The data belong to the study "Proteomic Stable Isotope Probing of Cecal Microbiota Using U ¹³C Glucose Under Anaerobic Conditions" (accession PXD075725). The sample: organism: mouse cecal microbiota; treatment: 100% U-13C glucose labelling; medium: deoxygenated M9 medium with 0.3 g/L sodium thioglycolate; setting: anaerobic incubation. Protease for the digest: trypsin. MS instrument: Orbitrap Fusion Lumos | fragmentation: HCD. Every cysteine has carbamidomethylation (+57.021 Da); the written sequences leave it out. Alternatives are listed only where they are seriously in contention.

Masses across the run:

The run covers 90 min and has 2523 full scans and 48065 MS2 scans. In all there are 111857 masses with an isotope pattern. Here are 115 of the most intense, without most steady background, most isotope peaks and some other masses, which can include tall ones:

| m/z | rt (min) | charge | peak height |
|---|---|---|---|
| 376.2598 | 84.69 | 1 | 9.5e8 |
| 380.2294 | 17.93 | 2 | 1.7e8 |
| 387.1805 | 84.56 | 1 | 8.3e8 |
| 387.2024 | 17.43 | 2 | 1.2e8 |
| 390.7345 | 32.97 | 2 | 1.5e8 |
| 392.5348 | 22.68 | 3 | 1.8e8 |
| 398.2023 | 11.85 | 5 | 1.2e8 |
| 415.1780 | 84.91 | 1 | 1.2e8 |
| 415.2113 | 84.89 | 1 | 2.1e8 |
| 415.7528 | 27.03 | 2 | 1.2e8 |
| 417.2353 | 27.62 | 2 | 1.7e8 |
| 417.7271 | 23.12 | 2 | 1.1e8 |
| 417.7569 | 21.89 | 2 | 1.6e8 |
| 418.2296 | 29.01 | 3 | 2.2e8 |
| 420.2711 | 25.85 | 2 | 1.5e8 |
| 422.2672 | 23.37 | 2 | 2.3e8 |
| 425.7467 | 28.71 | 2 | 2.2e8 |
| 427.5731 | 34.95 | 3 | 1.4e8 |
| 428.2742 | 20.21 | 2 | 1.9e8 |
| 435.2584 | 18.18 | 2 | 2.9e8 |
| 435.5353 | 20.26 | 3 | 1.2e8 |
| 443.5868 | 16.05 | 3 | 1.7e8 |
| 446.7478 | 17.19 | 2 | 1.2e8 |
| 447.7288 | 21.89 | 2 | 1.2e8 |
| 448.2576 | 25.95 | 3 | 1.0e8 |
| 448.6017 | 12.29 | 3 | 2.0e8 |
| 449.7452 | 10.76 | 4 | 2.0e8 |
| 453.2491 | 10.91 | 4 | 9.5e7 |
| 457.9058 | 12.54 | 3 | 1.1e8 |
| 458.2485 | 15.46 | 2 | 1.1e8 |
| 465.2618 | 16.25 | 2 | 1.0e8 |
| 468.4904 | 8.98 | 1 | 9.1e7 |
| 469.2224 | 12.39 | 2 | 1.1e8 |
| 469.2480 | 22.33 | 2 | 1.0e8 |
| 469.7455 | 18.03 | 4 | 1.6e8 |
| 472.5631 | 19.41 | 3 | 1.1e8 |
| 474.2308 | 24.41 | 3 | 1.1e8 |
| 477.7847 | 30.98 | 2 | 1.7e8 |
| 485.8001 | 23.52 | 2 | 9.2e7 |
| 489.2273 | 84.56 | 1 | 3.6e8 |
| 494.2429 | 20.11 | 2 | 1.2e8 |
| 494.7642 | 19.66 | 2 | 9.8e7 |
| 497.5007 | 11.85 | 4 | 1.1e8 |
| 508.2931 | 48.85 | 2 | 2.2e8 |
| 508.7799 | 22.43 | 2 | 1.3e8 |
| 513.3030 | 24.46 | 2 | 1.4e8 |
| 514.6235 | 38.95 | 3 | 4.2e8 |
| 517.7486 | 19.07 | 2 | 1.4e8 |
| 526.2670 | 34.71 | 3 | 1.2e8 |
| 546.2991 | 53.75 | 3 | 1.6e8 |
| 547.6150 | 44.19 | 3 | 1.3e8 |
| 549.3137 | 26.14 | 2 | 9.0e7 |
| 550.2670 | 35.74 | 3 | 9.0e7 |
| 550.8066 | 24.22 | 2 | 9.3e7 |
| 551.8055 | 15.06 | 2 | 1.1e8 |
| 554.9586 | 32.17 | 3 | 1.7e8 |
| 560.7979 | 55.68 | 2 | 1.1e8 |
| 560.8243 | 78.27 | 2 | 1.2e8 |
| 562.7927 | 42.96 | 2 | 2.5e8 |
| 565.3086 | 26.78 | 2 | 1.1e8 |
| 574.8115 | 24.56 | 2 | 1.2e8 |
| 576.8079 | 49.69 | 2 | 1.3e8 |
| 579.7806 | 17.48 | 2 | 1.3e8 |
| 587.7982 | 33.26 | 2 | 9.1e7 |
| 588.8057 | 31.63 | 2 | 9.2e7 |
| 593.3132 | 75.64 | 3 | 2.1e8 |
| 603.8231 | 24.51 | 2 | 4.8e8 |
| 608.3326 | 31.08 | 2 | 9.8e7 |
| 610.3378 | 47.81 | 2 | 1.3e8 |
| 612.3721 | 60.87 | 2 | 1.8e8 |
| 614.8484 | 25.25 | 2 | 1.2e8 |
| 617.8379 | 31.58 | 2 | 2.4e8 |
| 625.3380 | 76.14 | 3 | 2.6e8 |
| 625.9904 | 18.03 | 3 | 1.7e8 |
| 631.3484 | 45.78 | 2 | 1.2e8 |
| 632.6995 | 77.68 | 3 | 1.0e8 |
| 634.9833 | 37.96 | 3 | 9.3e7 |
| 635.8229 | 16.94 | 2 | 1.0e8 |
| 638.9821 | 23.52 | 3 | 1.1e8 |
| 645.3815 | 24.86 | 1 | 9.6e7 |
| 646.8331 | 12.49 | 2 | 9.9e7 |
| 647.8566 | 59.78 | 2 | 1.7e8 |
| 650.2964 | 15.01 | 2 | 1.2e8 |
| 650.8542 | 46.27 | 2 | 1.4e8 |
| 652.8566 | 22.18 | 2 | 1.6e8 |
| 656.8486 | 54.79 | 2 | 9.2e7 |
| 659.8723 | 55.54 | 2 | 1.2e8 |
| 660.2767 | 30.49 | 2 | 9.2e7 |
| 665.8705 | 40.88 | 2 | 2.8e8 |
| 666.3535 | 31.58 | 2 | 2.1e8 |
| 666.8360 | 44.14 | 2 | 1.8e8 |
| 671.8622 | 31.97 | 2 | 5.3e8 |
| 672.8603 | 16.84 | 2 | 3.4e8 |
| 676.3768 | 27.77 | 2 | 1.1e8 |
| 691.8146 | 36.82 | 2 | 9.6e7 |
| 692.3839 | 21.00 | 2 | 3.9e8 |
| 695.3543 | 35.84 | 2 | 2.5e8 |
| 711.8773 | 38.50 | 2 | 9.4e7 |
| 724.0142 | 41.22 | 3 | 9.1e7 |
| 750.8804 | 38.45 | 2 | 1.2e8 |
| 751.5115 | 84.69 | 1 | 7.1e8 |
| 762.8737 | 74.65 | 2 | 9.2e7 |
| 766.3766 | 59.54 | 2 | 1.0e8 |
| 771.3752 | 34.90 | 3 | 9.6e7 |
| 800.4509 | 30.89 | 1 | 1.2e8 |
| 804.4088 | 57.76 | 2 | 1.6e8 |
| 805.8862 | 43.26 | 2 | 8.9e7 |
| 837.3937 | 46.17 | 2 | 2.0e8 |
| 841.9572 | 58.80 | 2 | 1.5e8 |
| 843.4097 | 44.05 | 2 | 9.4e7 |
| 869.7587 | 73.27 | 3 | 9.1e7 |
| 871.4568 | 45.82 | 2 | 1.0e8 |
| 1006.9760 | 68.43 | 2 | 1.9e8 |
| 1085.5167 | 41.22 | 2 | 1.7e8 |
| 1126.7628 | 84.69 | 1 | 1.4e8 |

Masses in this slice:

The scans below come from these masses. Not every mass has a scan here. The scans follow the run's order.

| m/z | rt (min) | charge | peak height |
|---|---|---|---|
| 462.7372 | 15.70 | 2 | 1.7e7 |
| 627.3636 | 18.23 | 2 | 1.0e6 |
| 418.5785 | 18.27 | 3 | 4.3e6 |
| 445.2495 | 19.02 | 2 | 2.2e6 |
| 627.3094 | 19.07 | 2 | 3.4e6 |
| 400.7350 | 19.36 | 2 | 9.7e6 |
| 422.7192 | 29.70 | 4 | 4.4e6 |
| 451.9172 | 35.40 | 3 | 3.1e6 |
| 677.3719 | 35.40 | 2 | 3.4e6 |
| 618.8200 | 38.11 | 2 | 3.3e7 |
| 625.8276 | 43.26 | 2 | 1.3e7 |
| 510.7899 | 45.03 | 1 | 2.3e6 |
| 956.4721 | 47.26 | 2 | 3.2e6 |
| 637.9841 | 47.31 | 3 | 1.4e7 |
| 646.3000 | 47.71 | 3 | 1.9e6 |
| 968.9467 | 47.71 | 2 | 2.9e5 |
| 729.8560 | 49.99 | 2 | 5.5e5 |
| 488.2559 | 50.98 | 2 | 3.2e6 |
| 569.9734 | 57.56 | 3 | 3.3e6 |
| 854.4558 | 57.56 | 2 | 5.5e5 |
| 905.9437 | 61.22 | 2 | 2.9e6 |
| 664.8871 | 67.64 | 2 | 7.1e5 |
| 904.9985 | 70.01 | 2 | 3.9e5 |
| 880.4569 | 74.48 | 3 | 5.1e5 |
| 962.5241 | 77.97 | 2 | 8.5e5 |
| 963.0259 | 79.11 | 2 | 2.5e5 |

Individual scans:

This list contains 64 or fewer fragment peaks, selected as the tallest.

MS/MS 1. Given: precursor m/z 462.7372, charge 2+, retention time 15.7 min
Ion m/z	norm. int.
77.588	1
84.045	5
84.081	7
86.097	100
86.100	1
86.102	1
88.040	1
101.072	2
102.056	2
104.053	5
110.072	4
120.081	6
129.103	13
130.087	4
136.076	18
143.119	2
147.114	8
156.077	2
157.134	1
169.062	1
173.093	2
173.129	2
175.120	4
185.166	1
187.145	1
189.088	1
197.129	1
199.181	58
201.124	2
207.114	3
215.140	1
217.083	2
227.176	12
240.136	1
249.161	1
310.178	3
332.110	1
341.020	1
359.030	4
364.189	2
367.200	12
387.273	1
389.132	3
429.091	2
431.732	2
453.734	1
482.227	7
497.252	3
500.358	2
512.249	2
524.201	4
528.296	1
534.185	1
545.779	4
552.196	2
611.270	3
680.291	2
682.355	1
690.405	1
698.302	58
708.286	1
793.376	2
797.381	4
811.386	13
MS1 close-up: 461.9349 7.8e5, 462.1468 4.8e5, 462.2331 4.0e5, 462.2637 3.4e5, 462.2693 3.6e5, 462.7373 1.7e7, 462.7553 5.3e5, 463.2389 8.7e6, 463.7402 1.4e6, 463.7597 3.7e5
Interpreted peaks: [(147.11, "y1+ +K"), (310.18, "y2+ +Y"), (367.20, "y3+ +G"), (482.23, "y4+ +D"), (611.27, "y5+ +E"), (698.30, "y6+ +S"), (811.39, "y7+ +L"), (227.18, "b2+ +LL"), (129.10, "y1-H2O+"), (130.09, "y1-NH3+"), (680.29, "y6-H2O+"), (793.38, "y7-H2O+"), (199.18, "a2+"), (453.73, "parent-H2O++"), (173.13, "int. LS-CO"), (189.09, "int. SE-CO"), (201.12, "int. LS"), (217.08, "int. SE"), (332.11, "int. SED"), (389.13, "int. SEDG"), (84.05, "immonium E-H2O"), (84.08, "immonium K-NH3"), (86.10, "immonium L/I"), (88.04, "immonium D"), (102.06, "immonium E"), (136.08, "immonium Y")]
Matches:
  LLSEDGYK, probability 0.98

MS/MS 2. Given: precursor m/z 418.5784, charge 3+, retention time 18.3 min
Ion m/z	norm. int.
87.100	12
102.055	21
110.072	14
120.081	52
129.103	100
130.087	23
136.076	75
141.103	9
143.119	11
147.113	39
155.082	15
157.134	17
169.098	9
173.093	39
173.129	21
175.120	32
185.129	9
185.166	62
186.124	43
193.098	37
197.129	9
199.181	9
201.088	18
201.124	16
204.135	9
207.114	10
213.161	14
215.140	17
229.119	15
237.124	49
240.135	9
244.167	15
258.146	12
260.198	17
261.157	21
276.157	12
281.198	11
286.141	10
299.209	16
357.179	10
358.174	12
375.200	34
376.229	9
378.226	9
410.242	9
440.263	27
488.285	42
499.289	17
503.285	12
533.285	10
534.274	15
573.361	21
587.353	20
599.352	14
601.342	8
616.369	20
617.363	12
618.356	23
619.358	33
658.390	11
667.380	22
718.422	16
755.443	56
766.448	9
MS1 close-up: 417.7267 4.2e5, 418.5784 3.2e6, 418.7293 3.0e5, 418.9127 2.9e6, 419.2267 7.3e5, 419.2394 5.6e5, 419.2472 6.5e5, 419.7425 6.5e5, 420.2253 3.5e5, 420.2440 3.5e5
Interpreted peaks: [(147.11, "y1+ +K"), (204.14, "y2+ +G"), (261.16, "y3+ +G"), (375.20, "y4+ +N"), (488.29, "y5+ +L"), (587.35, "y6+ +V"), (658.39, "y7+ +A"), (755.44, "y8+ +P"), (378.23, "y8++"), (201.09, "b2+ +AE"), (499.29, "b5+ +GKI"), (667.38, "b7+ +PA"), (766.45, "b8+ +V"), (129.10, "y1-H2O+"), (130.09, "y1-NH3+"), (186.12, "y2-H2O+"), (358.17, "y4-NH3+"), (173.09, "a2+"), (299.21, "int. GKI"), (102.06, "immonium E")]
Matches:
  AEGKIPAVLNGGK, probability 0.99

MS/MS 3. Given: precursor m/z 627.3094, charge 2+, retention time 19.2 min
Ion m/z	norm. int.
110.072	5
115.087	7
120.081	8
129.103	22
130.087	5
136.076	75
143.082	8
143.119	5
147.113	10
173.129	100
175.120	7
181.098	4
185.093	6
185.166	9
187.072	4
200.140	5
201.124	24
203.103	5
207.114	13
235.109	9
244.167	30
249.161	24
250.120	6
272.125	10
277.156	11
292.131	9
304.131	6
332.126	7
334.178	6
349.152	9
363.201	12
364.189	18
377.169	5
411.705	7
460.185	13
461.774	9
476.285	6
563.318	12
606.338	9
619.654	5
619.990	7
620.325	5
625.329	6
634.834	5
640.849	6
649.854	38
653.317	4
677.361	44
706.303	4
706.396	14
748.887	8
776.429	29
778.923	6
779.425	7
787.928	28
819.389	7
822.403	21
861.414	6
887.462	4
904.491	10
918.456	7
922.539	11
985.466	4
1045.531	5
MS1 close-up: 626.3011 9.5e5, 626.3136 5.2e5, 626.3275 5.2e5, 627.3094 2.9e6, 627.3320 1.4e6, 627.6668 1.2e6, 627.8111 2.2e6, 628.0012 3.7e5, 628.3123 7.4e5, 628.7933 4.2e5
Interpreted peaks: [(175.12, "y1+ +R"), (363.20, "y3+ +ST"), (476.29, "y4+ +L"), (563.32, "y5+ +S"), (677.36, "y6+ +N"), (776.43, "y7+ +V"), (904.49, "y8+ +Q"), (187.07, "b2+ +EG"), (887.46, "y8-NH3+"), (332.13, "b3-H2O+"), (460.19, "b4-H2O+"), (349.15, "int. GYQ"), (136.08, "immonium Y")]
Matches:
  EGYQVNSLSTR, probability 0.99

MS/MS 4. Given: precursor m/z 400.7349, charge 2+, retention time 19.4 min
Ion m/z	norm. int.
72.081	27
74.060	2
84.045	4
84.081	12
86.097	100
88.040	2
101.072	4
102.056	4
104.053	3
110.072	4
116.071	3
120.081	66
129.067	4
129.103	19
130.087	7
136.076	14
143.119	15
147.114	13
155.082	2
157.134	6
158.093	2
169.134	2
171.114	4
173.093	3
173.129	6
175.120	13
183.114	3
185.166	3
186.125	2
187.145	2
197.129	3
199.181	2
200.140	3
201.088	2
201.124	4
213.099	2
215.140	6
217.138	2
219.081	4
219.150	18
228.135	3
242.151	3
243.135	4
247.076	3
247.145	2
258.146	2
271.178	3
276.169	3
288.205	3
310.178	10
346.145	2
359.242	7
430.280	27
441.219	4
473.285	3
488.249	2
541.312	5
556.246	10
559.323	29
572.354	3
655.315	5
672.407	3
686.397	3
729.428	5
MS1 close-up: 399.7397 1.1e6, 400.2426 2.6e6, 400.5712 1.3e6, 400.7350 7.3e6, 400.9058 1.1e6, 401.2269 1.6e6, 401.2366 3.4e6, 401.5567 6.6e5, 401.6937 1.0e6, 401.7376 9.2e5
Interpreted peaks: [(175.12, "y1+ +R"), (288.21, "y2+ +L"), (359.24, "y3+ +A"), (430.28, "y4+ +A"), (559.32, "y5+ +E"), (672.41, "y6+ +L"), (729.43, "y7+ +G"), (129.07, "b2+ +AG"), (242.15, "b3+ +L"), (158.09, "y1-NH3+"), (271.18, "y2-NH3+"), (541.31, "y5-H2O+"), (101.07, "a2+"), (84.05, "immonium E-H2O"), (86.10, "immonium L/I"), (102.06, "immonium E")]
Matches:
  AGLEAALR, probability 0.98

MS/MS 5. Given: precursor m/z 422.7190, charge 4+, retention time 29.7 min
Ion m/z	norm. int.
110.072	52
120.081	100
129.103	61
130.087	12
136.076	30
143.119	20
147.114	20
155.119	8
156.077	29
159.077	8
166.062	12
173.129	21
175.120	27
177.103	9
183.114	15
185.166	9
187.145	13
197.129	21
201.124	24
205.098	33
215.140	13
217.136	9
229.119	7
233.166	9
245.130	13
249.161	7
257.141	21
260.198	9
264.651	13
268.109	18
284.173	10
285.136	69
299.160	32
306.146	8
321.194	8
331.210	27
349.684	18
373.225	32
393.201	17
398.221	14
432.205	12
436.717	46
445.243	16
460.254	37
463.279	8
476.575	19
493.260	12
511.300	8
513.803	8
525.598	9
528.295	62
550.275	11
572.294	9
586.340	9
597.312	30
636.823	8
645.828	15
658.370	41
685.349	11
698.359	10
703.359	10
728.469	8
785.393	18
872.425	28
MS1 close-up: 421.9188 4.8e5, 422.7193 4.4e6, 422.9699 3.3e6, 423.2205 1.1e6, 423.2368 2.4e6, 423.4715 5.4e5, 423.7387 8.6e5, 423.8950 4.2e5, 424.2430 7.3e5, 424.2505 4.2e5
Interpreted peaks: [(175.12, "y1+ +R"), (331.21, "y3+ +GV"), (460.25, "y4+ +E"), (597.31, "y5+ +H"), (299.16, "y5++"), (698.36, "y6+ +T"), (349.68, "y6++"), (785.39, "y7+ +S"), (393.20, "y7++"), (872.43, "y8+ +S"), (436.72, "y8++"), (493.26, "y9++ +L"), (572.29, "y11++ +GT"), (645.83, "y12++ +F"), (476.58, "y13+++ +H"), (525.60, "y14+++ +F"), (398.22, "b3+ +IFH"), (703.36, "b6+ +FGT"), (636.82, "y12-H2O++"), (685.35, "b6-H2O+"), (233.17, "a2+"), (159.08, "int. GT"), (173.13, "int. LS-CO"), (177.10, "int. FG-CO"), (183.11, "int. LS-H2O"), (187.15, "int. TL-CO"), (197.13, "int. TL-H2O"), (201.12, "int. LS"), (205.10, "int. FG"), (215.14, "int. TL"), (257.14, "int. FH-CO"), (285.14, "int. FH"), (306.15, "int. FGT"), (432.21, "int. FHF"), (110.07, "immonium H"), (120.08, "immonium F")]
Matches:
  IFHFGTLSSTHEGVR, probability 0.99

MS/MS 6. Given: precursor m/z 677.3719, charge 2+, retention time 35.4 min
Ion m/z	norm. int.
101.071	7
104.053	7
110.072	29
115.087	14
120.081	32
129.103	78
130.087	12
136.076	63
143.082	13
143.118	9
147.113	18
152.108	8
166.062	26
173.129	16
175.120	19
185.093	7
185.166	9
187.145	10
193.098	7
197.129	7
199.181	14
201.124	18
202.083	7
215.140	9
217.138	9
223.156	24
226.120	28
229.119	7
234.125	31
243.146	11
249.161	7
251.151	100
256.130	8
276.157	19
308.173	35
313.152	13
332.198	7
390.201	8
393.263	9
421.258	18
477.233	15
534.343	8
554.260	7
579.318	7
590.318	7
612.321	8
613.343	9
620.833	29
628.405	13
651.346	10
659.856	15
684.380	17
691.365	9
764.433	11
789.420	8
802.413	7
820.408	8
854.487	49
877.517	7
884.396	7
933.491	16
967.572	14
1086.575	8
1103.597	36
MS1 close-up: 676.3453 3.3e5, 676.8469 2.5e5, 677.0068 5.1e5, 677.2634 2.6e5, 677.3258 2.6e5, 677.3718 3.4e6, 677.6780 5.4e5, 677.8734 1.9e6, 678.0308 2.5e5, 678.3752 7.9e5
Interpreted peaks: [(276.16, "y2+ +KE"), (390.20, "y3+ +N"), (477.23, "y4+ +S"), (590.32, "y5+ +L"), (691.37, "y6+ +T"), (820.41, "y7+ +E"), (933.49, "y8+ +L"), (1103.60, "y10+ +GI"), (620.83, "y11++ +H"), (251.15, "b2+ +LH"), (308.17, "b3+ +G"), (421.26, "b4+ +I"), (534.34, "b5+ +L"), (332.20, "b6++ +E"), (764.43, "b7+ +T"), (877.52, "b8+ +L"), (1086.58, "y10-NH3+"), (612.32, "y11-NH3++"), (223.16, "a2+"), (393.26, "a4+"), (110.07, "immonium H")]
Matches:
  LHGILETLSNKE, probability 0.99

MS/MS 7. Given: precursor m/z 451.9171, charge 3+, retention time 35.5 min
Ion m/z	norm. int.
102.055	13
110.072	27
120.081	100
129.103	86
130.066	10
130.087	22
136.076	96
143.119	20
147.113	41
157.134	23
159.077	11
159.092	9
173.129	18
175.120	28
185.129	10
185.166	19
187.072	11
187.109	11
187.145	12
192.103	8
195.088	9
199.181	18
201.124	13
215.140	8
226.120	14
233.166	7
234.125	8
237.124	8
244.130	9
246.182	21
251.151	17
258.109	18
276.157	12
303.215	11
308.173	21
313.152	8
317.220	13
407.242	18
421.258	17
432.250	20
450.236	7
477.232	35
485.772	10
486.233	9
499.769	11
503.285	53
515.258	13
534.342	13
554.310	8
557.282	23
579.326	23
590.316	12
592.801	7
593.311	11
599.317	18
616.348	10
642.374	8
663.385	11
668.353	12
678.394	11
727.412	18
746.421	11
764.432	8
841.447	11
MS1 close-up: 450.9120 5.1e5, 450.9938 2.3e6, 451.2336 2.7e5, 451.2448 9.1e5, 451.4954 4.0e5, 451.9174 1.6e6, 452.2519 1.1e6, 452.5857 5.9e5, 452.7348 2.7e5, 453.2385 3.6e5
Same neutral mass as scan 6, at another charge and at about the same time. The peaks in common include that scan's b2+, b3+, b4+, b5+, b7+, y2+, y4+ and y5+.
Interpreted peaks: [(276.16, "y2+ +KE"), (477.23, "y4+ +SN"), (590.32, "y5+ +L"), (251.15, "b2+ +LH"), (308.17, "b3+ +G"), (421.26, "b4+ +I"), (534.34, "b5+ +L"), (663.39, "b6+ +E"), (764.43, "b7+ +T"), (746.42, "b7-H2O+"), (102.06, "immonium E"), (110.07, "immonium H")]
Matches:
  LHGILETLSNKE, probability 0.99

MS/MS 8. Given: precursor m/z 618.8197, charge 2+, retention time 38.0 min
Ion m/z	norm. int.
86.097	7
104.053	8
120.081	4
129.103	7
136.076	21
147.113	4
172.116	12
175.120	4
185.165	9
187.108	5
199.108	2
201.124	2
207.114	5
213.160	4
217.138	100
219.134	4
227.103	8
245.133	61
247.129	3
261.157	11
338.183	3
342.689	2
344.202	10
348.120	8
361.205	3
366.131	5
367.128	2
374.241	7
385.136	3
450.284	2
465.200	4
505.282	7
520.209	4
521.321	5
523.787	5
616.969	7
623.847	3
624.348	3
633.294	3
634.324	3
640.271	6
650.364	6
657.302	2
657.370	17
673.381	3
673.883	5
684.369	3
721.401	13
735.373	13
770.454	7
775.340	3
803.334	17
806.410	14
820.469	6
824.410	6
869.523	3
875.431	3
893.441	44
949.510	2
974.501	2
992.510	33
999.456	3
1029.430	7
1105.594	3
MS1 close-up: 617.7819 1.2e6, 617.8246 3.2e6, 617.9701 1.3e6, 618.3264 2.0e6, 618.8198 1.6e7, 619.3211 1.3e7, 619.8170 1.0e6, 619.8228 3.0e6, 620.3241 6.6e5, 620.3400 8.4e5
Interpreted peaks: [(147.11, "y1+ +K"), (261.16, "y2+ +N"), (374.24, "y3+ +I"), (505.28, "y4+ +M"), (634.32, "y5+ +E"), (735.37, "y6+ +T"), (806.41, "y7+ +A"), (893.44, "y8+ +S"), (992.51, "y9+ +V"), (1105.59, "y10+ +L"), (245.13, "b2+ +ML"), (344.20, "b3+ +V"), (129.10, "y1-H2O+"), (875.43, "y8-H2O+"), (974.50, "y9-H2O+"), (217.14, "a2+"), (185.17, "int. LV-CO"), (187.11, "int. VS"), (213.16, "int. LV"), (86.10, "immonium L/I"), (104.05, "immonium M")]
Matches:
  MLVSATEMINK, probability 0.99
Probably co-isolated: DSYVIPNTGLR/2 at m/z 617.82, with y1+ 175.12, b3+ 366.13, b4+ 465.20, y6+ 657.37, y7+ 770.45, y8+ 869.52

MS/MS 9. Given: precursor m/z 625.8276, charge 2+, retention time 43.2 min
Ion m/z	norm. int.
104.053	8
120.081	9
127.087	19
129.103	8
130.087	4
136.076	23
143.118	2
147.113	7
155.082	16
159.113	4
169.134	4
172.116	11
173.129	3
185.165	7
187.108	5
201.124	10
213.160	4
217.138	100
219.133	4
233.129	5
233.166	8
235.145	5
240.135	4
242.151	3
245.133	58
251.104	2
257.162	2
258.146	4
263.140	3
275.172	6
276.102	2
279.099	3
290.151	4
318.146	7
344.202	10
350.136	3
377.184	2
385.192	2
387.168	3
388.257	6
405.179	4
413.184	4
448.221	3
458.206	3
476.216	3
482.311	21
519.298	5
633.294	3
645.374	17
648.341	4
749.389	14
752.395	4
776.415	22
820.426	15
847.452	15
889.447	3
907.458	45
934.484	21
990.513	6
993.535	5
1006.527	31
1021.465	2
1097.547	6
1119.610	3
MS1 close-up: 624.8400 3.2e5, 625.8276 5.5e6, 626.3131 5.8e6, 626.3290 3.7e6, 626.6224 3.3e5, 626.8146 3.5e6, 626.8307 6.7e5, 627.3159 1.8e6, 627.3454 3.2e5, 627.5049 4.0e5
Interpreted peaks: none made
Matches: not identified

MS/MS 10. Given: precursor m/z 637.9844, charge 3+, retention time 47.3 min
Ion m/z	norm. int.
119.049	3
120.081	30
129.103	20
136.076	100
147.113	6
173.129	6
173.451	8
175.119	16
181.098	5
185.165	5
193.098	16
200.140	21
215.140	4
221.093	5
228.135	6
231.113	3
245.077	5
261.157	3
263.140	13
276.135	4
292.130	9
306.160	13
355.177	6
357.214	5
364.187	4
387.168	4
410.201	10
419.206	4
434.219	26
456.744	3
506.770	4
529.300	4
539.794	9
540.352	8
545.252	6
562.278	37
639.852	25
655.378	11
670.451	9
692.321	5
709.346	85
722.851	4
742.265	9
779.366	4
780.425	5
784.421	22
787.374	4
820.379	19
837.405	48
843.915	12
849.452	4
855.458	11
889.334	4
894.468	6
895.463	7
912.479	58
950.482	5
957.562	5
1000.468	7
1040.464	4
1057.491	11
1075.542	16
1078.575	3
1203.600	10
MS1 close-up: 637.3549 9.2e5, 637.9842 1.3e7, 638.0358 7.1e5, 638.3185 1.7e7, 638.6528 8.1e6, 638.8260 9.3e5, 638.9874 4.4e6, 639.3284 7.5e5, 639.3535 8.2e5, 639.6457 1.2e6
Interpreted peaks: [(175.12, "y1+ +R"), (306.16, "y2+ +M"), (434.22, "y3+ +Q"), (562.28, "y4+ +Q"), (709.35, "y5+ +F"), (355.18, "y5++"), (837.41, "y6+ +Q"), (419.21, "y6++"), (1000.47, "y7+ +Y"), (1057.49, "y8+ +G"), (540.35, "b5+"), (655.38, "b6+ +D"), (784.42, "b7+ +E"), (855.46, "b8+ +A"), (912.48, "b9+ +G"), (456.74, "b9++"), (1075.54, "b10+ +Y"), (1203.60, "b11+ +Q"), (545.25, "y4-NH3+"), (692.32, "y5-NH3+"), (820.38, "y6-NH3+"), (1040.46, "y8-NH3+"), (894.47, "b9-H2O+"), (193.10, "int. GY-CO"), (200.14, "int. LN-CO"), (221.09, "int. GY"), (228.14, "int. LN"), (245.08, "int. DE"), (276.14, "int. QF"), (292.13, "int. YQ"), (120.08, "immonium F"), (136.08, "immonium Y")]
Matches:
  KLNALDEAGYQFQQMR, probability 0.99

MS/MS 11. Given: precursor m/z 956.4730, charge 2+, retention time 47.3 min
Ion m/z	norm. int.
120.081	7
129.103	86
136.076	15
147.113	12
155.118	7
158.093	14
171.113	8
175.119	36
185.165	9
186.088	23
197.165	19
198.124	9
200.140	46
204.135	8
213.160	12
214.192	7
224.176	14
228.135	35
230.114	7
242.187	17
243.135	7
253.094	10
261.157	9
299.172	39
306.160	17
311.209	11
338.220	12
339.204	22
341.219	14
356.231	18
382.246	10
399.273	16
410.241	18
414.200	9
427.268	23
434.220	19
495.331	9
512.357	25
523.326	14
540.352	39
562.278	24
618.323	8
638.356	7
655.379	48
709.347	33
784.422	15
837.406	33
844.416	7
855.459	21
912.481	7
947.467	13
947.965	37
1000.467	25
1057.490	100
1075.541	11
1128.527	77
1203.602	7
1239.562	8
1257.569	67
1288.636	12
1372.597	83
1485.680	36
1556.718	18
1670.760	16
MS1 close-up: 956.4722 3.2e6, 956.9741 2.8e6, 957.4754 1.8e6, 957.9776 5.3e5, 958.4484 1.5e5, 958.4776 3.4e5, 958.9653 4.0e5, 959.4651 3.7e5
Same neutral mass as scan 10, in a different charge state and at about the same time. Recurring here: that scan's y1+, y2+, y3+, y4+, y5+, y6+, y7+ and y8+.
Interpreted peaks: [(175.12, "y1+ +R"), (306.16, "y2+ +M"), (434.22, "y3+ +Q"), (562.28, "y4+ +Q"), (709.35, "y5+ +F"), (837.41, "y6+ +Q"), (1000.47, "y7+ +Y"), (1057.49, "y8+ +G"), (1128.53, "y9+ +A"), (1257.57, "y10+ +E"), (1372.60, "y11+ +D"), (1485.68, "y12+ +L"), (1556.72, "y13+ +A"), (1670.76, "y14+ +N"), (242.19, "b2+ +KL"), (356.23, "b3+ +N"), (427.27, "b4+ +A"), (540.35, "b5+ +L"), (655.38, "b6+ +D"), (784.42, "b7+ +E"), (855.46, "b8+ +A"), (912.48, "b9+ +G"), (1075.54, "b10+ +Y"), (1203.60, "b11+ +Q"), (158.09, "y1-NH3+"), (1239.56, "y10-H2O+"), (224.18, "b2-H2O+"), (338.22, "b3-H2O+"), (339.20, "b3-NH3+"), (410.24, "b4-NH3+"), (523.33, "b5-NH3+"), (638.36, "b6-NH3+"), (214.19, "a2+"), (399.27, "a4+"), (512.36, "a5+"), (947.47, "parent-H2O++"), (947.97, "parent-NH3++"), (186.09, "int. NA"), (200.14, "int. LN-CO"), (228.14, "int. LN"), (299.17, "int. LNA"), (414.20, "int. NALD"), (120.08, "immonium F"), (136.08, "immonium Y")]
Matches:
  KLNALDEAGYQFQQMR, probability 0.99

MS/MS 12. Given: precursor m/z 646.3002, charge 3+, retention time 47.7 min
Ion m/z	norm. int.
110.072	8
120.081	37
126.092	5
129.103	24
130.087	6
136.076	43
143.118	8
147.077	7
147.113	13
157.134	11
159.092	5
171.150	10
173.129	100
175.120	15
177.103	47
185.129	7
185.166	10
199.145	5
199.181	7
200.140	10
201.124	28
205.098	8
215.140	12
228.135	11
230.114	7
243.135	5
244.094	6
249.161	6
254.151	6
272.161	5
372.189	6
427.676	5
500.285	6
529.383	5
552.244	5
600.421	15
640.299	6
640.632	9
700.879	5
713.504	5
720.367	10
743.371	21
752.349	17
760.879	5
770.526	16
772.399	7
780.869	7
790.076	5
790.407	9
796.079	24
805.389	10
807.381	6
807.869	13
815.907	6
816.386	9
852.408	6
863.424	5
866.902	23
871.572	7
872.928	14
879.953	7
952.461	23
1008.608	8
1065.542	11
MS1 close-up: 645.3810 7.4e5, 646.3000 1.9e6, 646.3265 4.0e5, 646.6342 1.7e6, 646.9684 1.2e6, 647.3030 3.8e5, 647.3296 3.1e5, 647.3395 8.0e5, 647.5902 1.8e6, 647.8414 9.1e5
Interpreted peaks: [(147.11, "y1+ +K"), (805.39, "y7+"), (952.46, "y8+ +F"), (1065.54, "y9+ +I"), (752.35, "y13++"), (816.39, "y14++ +Q"), (866.90, "y15++ +T"), (205.10, "b2+ +GF"), (129.10, "y1-H2O+"), (130.09, "y1-NH3+"), (807.38, "y14-H2O++"), (807.87, "y14-NH3++"), (427.68, "b8-H2O++"), (177.10, "a2+"), (640.30, "parent-H2O+++"), (640.63, "parent-NH3+++"), (110.07, "immonium H"), (120.08, "immonium F")]
Matches:
  GFTQDDAHIFCAADQIK, probability 0.90

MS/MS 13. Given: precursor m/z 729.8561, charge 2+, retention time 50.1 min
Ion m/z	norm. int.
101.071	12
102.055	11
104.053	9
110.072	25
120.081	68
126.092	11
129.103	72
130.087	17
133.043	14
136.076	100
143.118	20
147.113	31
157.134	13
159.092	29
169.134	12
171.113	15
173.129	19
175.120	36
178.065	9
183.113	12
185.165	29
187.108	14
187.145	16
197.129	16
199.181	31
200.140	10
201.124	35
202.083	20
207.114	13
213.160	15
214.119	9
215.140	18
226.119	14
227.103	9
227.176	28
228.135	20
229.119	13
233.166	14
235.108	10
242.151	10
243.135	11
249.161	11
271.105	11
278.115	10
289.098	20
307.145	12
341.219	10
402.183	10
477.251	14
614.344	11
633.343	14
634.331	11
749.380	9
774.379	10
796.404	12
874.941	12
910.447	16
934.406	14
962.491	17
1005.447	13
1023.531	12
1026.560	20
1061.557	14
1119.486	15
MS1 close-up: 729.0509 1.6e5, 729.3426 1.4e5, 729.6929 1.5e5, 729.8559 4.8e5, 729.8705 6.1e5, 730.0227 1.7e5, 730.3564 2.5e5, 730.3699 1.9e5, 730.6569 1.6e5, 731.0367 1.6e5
Interpreted peaks: none made
Matches: no peptide assigned

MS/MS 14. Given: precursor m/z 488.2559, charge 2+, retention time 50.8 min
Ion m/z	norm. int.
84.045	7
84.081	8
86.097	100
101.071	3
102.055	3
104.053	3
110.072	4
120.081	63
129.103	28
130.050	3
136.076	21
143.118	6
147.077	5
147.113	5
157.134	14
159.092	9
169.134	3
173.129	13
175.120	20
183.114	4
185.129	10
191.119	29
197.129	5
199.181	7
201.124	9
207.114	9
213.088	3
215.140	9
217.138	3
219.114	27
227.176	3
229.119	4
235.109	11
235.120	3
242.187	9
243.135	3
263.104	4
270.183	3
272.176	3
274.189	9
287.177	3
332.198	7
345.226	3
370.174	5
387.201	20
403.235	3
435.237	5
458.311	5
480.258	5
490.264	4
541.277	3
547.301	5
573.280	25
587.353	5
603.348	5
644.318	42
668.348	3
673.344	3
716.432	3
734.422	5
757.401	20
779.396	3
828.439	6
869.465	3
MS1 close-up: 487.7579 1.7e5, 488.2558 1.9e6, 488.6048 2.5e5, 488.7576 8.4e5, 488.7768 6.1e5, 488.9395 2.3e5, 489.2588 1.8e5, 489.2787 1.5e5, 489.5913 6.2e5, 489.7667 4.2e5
Interpreted peaks: [(175.12, "y1+ +R"), (387.20, "y3+ +PD"), (573.28, "y4+ +W"), (644.32, "y5+ +A"), (757.40, "y6+ +I"), (828.44, "y7+ +A"), (219.11, "b2+ +FA"), (332.20, "b3+ +I"), (403.24, "b4+ +A"), (370.17, "y3-NH3+"), (191.12, "a2+"), (157.13, "int. AI-CO"), (185.13, "int. AI"), (213.09, "int. PD"), (86.10, "immonium L/I"), (120.08, "immonium F"), (159.09, "immonium W")]
Matches:
  FAIAWPDR, probability 0.99

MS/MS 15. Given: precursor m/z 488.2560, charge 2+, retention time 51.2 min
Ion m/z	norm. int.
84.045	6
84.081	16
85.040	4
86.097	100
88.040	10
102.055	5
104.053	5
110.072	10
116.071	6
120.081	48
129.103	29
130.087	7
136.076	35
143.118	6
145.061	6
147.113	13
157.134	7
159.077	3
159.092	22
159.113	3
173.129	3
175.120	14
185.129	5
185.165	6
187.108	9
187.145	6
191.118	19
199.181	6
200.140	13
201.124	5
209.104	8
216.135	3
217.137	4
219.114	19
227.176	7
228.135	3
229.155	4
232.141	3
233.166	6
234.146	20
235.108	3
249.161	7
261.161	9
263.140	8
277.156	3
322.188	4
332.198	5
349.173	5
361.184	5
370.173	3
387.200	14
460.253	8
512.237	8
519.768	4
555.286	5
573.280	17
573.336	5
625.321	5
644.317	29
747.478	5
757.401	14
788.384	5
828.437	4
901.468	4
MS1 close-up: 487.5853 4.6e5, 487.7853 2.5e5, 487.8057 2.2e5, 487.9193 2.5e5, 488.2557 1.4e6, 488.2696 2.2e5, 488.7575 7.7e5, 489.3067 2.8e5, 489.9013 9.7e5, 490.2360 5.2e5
Same precursor as scan 14 and at about the same time. Shared peaks include scan 14's b2+, b3+, y1+, y3+, y4+, y5+, y6+ and y7+.
Interpreted peaks: [(175.12, "y1+ +R"), (387.20, "y3+ +PD"), (573.28, "y4+ +W"), (644.32, "y5+ +A"), (757.40, "y6+ +I"), (828.44, "y7+ +A"), (219.11, "b2+ +FA"), (332.20, "b3+ +I"), (370.17, "y3-NH3+"), (191.12, "a2+"), (157.13, "int. AI-CO"), (185.13, "int. AI"), (86.10, "immonium L/I"), (88.04, "immonium D"), (120.08, "immonium F"), (159.09, "immonium W")]
Matches:
  FAIAWPDR, probability 0.99

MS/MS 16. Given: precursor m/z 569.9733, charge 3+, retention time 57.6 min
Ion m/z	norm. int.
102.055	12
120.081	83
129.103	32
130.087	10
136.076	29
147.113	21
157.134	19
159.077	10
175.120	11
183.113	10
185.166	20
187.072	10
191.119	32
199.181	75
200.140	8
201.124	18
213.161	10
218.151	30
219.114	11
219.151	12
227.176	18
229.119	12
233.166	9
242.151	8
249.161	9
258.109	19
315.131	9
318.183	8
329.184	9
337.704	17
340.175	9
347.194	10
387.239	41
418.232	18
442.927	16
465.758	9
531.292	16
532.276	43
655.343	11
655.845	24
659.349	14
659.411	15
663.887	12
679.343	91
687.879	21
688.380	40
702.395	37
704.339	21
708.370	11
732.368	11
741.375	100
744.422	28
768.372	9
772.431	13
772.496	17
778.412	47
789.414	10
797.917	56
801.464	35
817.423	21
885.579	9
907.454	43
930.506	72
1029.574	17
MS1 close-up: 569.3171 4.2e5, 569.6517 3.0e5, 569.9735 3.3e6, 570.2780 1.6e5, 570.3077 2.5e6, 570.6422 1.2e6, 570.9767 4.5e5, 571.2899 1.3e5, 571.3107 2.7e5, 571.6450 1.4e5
Interpreted peaks: [(147.11, "y1+ +K"), (218.15, "y2+ +A"), (347.19, "y3+ +E"), (418.23, "y4+ +A"), (532.28, "y5+ +N"), (679.34, "y6+ +F"), (340.18, "y6++"), (778.41, "y7+ +V"), (907.45, "y8+ +E"), (741.38, "y13++"), (797.92, "y14++ +I"), (227.18, "b2+ +II"), (702.40, "b6+"), (801.46, "b7+ +V"), (930.51, "b8+ +E"), (465.76, "b8++"), (1029.57, "b9+ +V"), (129.10, "y1-H2O+"), (130.09, "y1-NH3+"), (200.14, "y2-H2O+"), (201.12, "y2-NH3+"), (329.18, "y3-H2O+"), (732.37, "y13-H2O++"), (199.18, "a2+"), (229.12, "int. VE"), (315.13, "int. NAE"), (102.06, "immonium E"), (120.08, "immonium F")]
Matches:
  IIGRDFVEVFNAEAK, probability 0.99

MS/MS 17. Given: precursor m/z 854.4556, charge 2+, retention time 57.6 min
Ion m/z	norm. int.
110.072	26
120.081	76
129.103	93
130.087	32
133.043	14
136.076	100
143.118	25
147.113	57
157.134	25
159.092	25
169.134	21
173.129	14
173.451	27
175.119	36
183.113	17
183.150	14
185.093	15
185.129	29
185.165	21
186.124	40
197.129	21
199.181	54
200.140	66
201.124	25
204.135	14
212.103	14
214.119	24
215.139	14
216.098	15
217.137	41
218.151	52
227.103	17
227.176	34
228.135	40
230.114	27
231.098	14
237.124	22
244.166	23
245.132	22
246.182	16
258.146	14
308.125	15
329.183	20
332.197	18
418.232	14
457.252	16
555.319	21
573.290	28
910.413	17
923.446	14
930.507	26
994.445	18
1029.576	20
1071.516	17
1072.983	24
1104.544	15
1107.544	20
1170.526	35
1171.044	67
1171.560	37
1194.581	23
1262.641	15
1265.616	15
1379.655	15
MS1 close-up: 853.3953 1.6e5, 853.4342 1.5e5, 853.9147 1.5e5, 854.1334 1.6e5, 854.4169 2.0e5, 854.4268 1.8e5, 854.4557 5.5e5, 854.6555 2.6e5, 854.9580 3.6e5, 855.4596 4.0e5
The same neutral mass as scan 16, in a different charge state and at about the same time. Shared peaks include that scan's b2+, b8+, b9+, y1+, y2+ and y4+.
Interpreted peaks: [(147.11, "y1+ +K"), (218.15, "y2+ +A"), (418.23, "y4+ +AE"), (227.18, "b2+ +II"), (930.51, "b8+"), (1029.58, "b9+ +V"), (129.10, "y1-H2O+"), (130.09, "y1-NH3+"), (200.14, "y2-H2O+"), (201.12, "y2-NH3+"), (329.18, "y3-H2O+"), (199.18, "a2+"), (120.08, "immonium F")]
Matches:
  IIGRDFVEVFNAEAK, probability 0.99

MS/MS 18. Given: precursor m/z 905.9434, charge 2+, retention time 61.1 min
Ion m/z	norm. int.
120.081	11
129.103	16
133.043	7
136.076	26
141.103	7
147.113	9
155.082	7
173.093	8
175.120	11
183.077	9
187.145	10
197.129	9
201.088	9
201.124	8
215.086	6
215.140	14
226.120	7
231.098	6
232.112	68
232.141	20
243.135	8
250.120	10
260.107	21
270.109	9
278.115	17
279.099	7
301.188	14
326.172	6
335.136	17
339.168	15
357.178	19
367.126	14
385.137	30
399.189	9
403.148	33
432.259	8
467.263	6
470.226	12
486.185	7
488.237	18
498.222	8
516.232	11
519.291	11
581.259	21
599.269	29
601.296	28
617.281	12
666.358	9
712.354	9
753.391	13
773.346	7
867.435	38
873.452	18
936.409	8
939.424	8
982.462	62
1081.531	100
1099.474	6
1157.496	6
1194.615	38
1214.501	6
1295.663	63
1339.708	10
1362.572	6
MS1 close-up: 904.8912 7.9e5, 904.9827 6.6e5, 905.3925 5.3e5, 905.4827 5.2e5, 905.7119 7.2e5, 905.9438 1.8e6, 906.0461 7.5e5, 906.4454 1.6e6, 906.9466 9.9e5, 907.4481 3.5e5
Interpreted peaks: [(175.12, "y1+ +R"), (232.14, "y2+ +G"), (432.26, "y4+ +SI"), (519.29, "y5+ +S"), (666.36, "y6+ +F"), (753.39, "y7+ +S"), (867.44, "y8+ +N"), (982.46, "y9+ +D"), (1081.53, "y10+ +V"), (1194.62, "y11+ +I"), (1295.66, "y12+ +T"), (201.09, "b2+ +EA"), (403.15, "b4+ +SD"), (516.23, "b5+ +I"), (617.28, "b6+ +T"), (183.08, "b2-H2O+"), (270.11, "b3-H2O+"), (385.14, "b4-H2O+"), (498.22, "b5-H2O+"), (599.27, "b6-H2O+"), (712.35, "b7-H2O+"), (173.09, "a2+"), (488.24, "a5+"), (187.15, "int. IT-CO"), (197.13, "int. IT-H2O"), (201.12, "int. SI"), (215.14, "int. IT"), (120.08, "immonium F")]
Matches:
  EASDITIVDNSFSSIGR, probability 0.99
Probably co-isolated: NYGLFDYYGDPEAER/2 at m/z 904.89, with b2+ 278.12, b3+ 335.14, y5+ 601.30, y7+ 773.35, y8+ 936.41, y9+ 1099.47, y10+ 1214.50

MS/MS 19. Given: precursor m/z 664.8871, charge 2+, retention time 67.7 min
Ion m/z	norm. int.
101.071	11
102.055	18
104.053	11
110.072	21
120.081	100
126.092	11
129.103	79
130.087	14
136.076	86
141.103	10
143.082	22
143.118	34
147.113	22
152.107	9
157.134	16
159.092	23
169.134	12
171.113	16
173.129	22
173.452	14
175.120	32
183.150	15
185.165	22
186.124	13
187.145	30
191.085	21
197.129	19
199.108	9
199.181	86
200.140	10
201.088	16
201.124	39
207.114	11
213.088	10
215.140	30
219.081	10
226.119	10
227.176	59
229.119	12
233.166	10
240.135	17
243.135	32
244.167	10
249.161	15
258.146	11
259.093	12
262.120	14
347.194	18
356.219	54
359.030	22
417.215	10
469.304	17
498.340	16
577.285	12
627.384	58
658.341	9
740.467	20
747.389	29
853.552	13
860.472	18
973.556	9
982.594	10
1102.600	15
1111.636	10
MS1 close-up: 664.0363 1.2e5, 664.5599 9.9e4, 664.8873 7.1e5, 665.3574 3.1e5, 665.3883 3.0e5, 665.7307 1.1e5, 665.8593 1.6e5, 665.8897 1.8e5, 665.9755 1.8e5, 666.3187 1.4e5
Interpreted peaks: none made
Matches: no peptide assigned

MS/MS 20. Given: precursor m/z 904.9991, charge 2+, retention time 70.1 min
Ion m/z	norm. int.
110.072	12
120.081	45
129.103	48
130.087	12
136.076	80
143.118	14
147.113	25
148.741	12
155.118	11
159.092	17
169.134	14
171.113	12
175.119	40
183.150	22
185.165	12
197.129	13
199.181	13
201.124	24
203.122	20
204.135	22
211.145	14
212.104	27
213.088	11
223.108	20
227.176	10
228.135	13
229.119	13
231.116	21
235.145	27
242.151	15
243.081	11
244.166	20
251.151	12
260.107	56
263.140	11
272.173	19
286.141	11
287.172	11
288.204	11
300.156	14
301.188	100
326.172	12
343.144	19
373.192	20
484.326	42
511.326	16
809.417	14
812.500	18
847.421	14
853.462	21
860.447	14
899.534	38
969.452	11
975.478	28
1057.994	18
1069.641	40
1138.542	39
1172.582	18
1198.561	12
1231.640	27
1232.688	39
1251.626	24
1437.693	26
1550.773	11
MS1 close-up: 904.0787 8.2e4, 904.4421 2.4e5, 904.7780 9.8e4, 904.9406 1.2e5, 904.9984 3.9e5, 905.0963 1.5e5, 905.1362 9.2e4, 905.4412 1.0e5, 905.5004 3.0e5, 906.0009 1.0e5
Interpreted peaks: [(175.12, "y1+ +R"), (288.20, "y2+ +L"), (484.33, "y4+ +PV"), (812.50, "y8+"), (899.53, "y9+ +S"), (1069.64, "y11+ +GL"), (263.14, "b2+ +YV"), (235.15, "a2+"), (228.14, "int. GGI"), (136.08, "immonium Y")]
Matches:
  YVSGGIYGLSGSAIPVLR, probability 0.90

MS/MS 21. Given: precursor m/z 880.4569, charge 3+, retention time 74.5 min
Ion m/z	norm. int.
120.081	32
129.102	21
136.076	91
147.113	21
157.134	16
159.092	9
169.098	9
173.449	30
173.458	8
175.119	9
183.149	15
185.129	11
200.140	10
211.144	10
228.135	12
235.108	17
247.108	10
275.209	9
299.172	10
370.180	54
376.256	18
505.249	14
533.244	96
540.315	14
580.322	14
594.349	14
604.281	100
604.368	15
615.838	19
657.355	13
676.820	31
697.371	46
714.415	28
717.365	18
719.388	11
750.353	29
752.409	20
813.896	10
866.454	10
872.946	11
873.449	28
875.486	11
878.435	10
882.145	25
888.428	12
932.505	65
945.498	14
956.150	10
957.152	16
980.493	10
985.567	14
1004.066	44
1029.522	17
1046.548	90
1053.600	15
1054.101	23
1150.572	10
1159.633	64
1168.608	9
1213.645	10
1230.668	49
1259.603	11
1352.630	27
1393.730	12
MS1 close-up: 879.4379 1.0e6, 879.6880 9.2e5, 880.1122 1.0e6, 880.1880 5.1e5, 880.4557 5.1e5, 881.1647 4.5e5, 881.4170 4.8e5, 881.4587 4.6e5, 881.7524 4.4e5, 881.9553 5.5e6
Interpreted peaks: none made
Matches: unknown

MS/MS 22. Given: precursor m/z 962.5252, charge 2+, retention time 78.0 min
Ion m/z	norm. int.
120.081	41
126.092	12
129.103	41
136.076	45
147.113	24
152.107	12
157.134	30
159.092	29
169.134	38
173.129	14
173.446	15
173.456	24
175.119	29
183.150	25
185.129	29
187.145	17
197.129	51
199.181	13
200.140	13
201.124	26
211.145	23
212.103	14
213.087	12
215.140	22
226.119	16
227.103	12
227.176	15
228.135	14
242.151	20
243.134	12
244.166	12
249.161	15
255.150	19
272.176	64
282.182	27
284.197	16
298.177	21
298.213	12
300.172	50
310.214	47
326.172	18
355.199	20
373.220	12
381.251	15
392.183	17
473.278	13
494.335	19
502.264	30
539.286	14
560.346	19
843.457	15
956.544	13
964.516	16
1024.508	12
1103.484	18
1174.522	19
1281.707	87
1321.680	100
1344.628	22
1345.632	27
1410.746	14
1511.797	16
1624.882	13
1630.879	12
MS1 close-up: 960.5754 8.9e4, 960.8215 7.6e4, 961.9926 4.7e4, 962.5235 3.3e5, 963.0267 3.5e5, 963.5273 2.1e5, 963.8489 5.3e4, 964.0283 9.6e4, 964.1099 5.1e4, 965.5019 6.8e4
Interpreted peaks: [(175.12, "y1+ +R"), (373.22, "y3+ +PT"), (502.26, "y4+ +E"), (843.46, "y7+ +LLD"), (956.54, "y8+ +L"), (1410.75, "y12+"), (1511.80, "y13+ +T"), (1624.88, "y14+ +L"), (300.17, "b2+ +WL"), (1630.88, "b14-H2O+"), (272.18, "a2+"), (159.09, "immonium W")]
Matches:
  WLLTDPEILLLDEPTR, probability 0.98

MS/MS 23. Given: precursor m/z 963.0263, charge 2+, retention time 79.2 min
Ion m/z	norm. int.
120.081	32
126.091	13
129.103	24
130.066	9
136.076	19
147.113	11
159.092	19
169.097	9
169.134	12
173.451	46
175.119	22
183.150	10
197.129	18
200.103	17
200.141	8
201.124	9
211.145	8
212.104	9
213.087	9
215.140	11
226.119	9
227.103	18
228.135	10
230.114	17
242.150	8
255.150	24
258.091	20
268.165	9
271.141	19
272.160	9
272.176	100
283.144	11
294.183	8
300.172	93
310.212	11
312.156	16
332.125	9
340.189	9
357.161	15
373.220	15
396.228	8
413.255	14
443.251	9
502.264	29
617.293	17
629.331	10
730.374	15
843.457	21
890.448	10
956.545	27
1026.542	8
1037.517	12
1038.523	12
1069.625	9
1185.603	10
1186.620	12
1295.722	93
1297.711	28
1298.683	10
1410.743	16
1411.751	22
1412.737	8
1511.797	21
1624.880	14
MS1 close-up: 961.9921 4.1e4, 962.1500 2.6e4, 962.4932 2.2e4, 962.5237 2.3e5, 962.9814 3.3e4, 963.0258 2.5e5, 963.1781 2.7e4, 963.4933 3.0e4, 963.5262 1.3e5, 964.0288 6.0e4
Interpreted peaks: [(175.12, "y1+ +R"), (373.22, "y3+ +PT"), (502.26, "y4+ +E"), (617.29, "y5+ +D"), (730.37, "y6+ +L"), (843.46, "y7+ +L"), (956.55, "y8+ +L"), (1069.63, "y9+ +I"), (1295.72, "y11+ +PE"), (1410.74, "y12+ +D"), (1511.80, "y13+ +T"), (1624.88, "y14+ +L"), (300.17, "b2+ +WL"), (413.26, "b3+ +L"), (629.33, "b5+ +TD"), (272.18, "a2+"), (197.13, "int. LT-H2O"), (213.09, "int. DP"), (215.14, "int. LT"), (227.10, "int. PE"), (340.19, "int. PEI"), (443.25, "int. LLTD"), (159.09, "immonium W"), (1411.75, "y12+ M+1")]
Matches:
  WLLTDPEILLLDEPTR as its M+1 isotope, probability 0.99

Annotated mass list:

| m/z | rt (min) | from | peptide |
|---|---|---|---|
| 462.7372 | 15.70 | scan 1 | LLSEDGYK |
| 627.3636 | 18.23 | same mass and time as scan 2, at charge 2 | AEGKIPAVLNGGK |
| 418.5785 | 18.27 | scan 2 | AEGKIPAVLNGGK |
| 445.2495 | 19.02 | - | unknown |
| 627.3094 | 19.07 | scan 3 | EGYQVNSLSTR |
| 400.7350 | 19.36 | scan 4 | AGLEAALR |
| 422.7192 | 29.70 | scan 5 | IFHFGTLSSTHEGVR |
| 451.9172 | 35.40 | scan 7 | LHGILETLSNKE |
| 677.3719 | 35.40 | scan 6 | LHGILETLSNKE |
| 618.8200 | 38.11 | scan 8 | MLVSATEMINK |
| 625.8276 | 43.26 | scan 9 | unknown |
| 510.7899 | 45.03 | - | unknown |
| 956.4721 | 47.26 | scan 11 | KLNALDEAGYQFQQMR |
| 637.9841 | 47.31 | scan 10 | KLNALDEAGYQFQQMR |
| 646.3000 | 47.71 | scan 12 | GFTQDDAHIFCAADQIK |
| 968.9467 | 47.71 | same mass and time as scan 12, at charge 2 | GFTQDDAHIFCAADQIK |
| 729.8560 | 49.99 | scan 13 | unknown |
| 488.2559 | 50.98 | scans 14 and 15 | FAIAWPDR |
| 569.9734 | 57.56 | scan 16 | IIGRDFVEVFNAEAK |
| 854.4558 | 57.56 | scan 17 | IIGRDFVEVFNAEAK |
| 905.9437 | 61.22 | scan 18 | EASDITIVDNSFSSIGR |
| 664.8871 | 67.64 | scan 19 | unknown |
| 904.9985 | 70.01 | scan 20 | YVSGGIYGLSGSAIPVLR |
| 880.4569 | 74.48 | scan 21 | unknown |
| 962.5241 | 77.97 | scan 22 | WLLTDPEILLLDEPTR |
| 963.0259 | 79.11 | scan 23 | WLLTDPEILLLDEPTR as its M+1 isotope |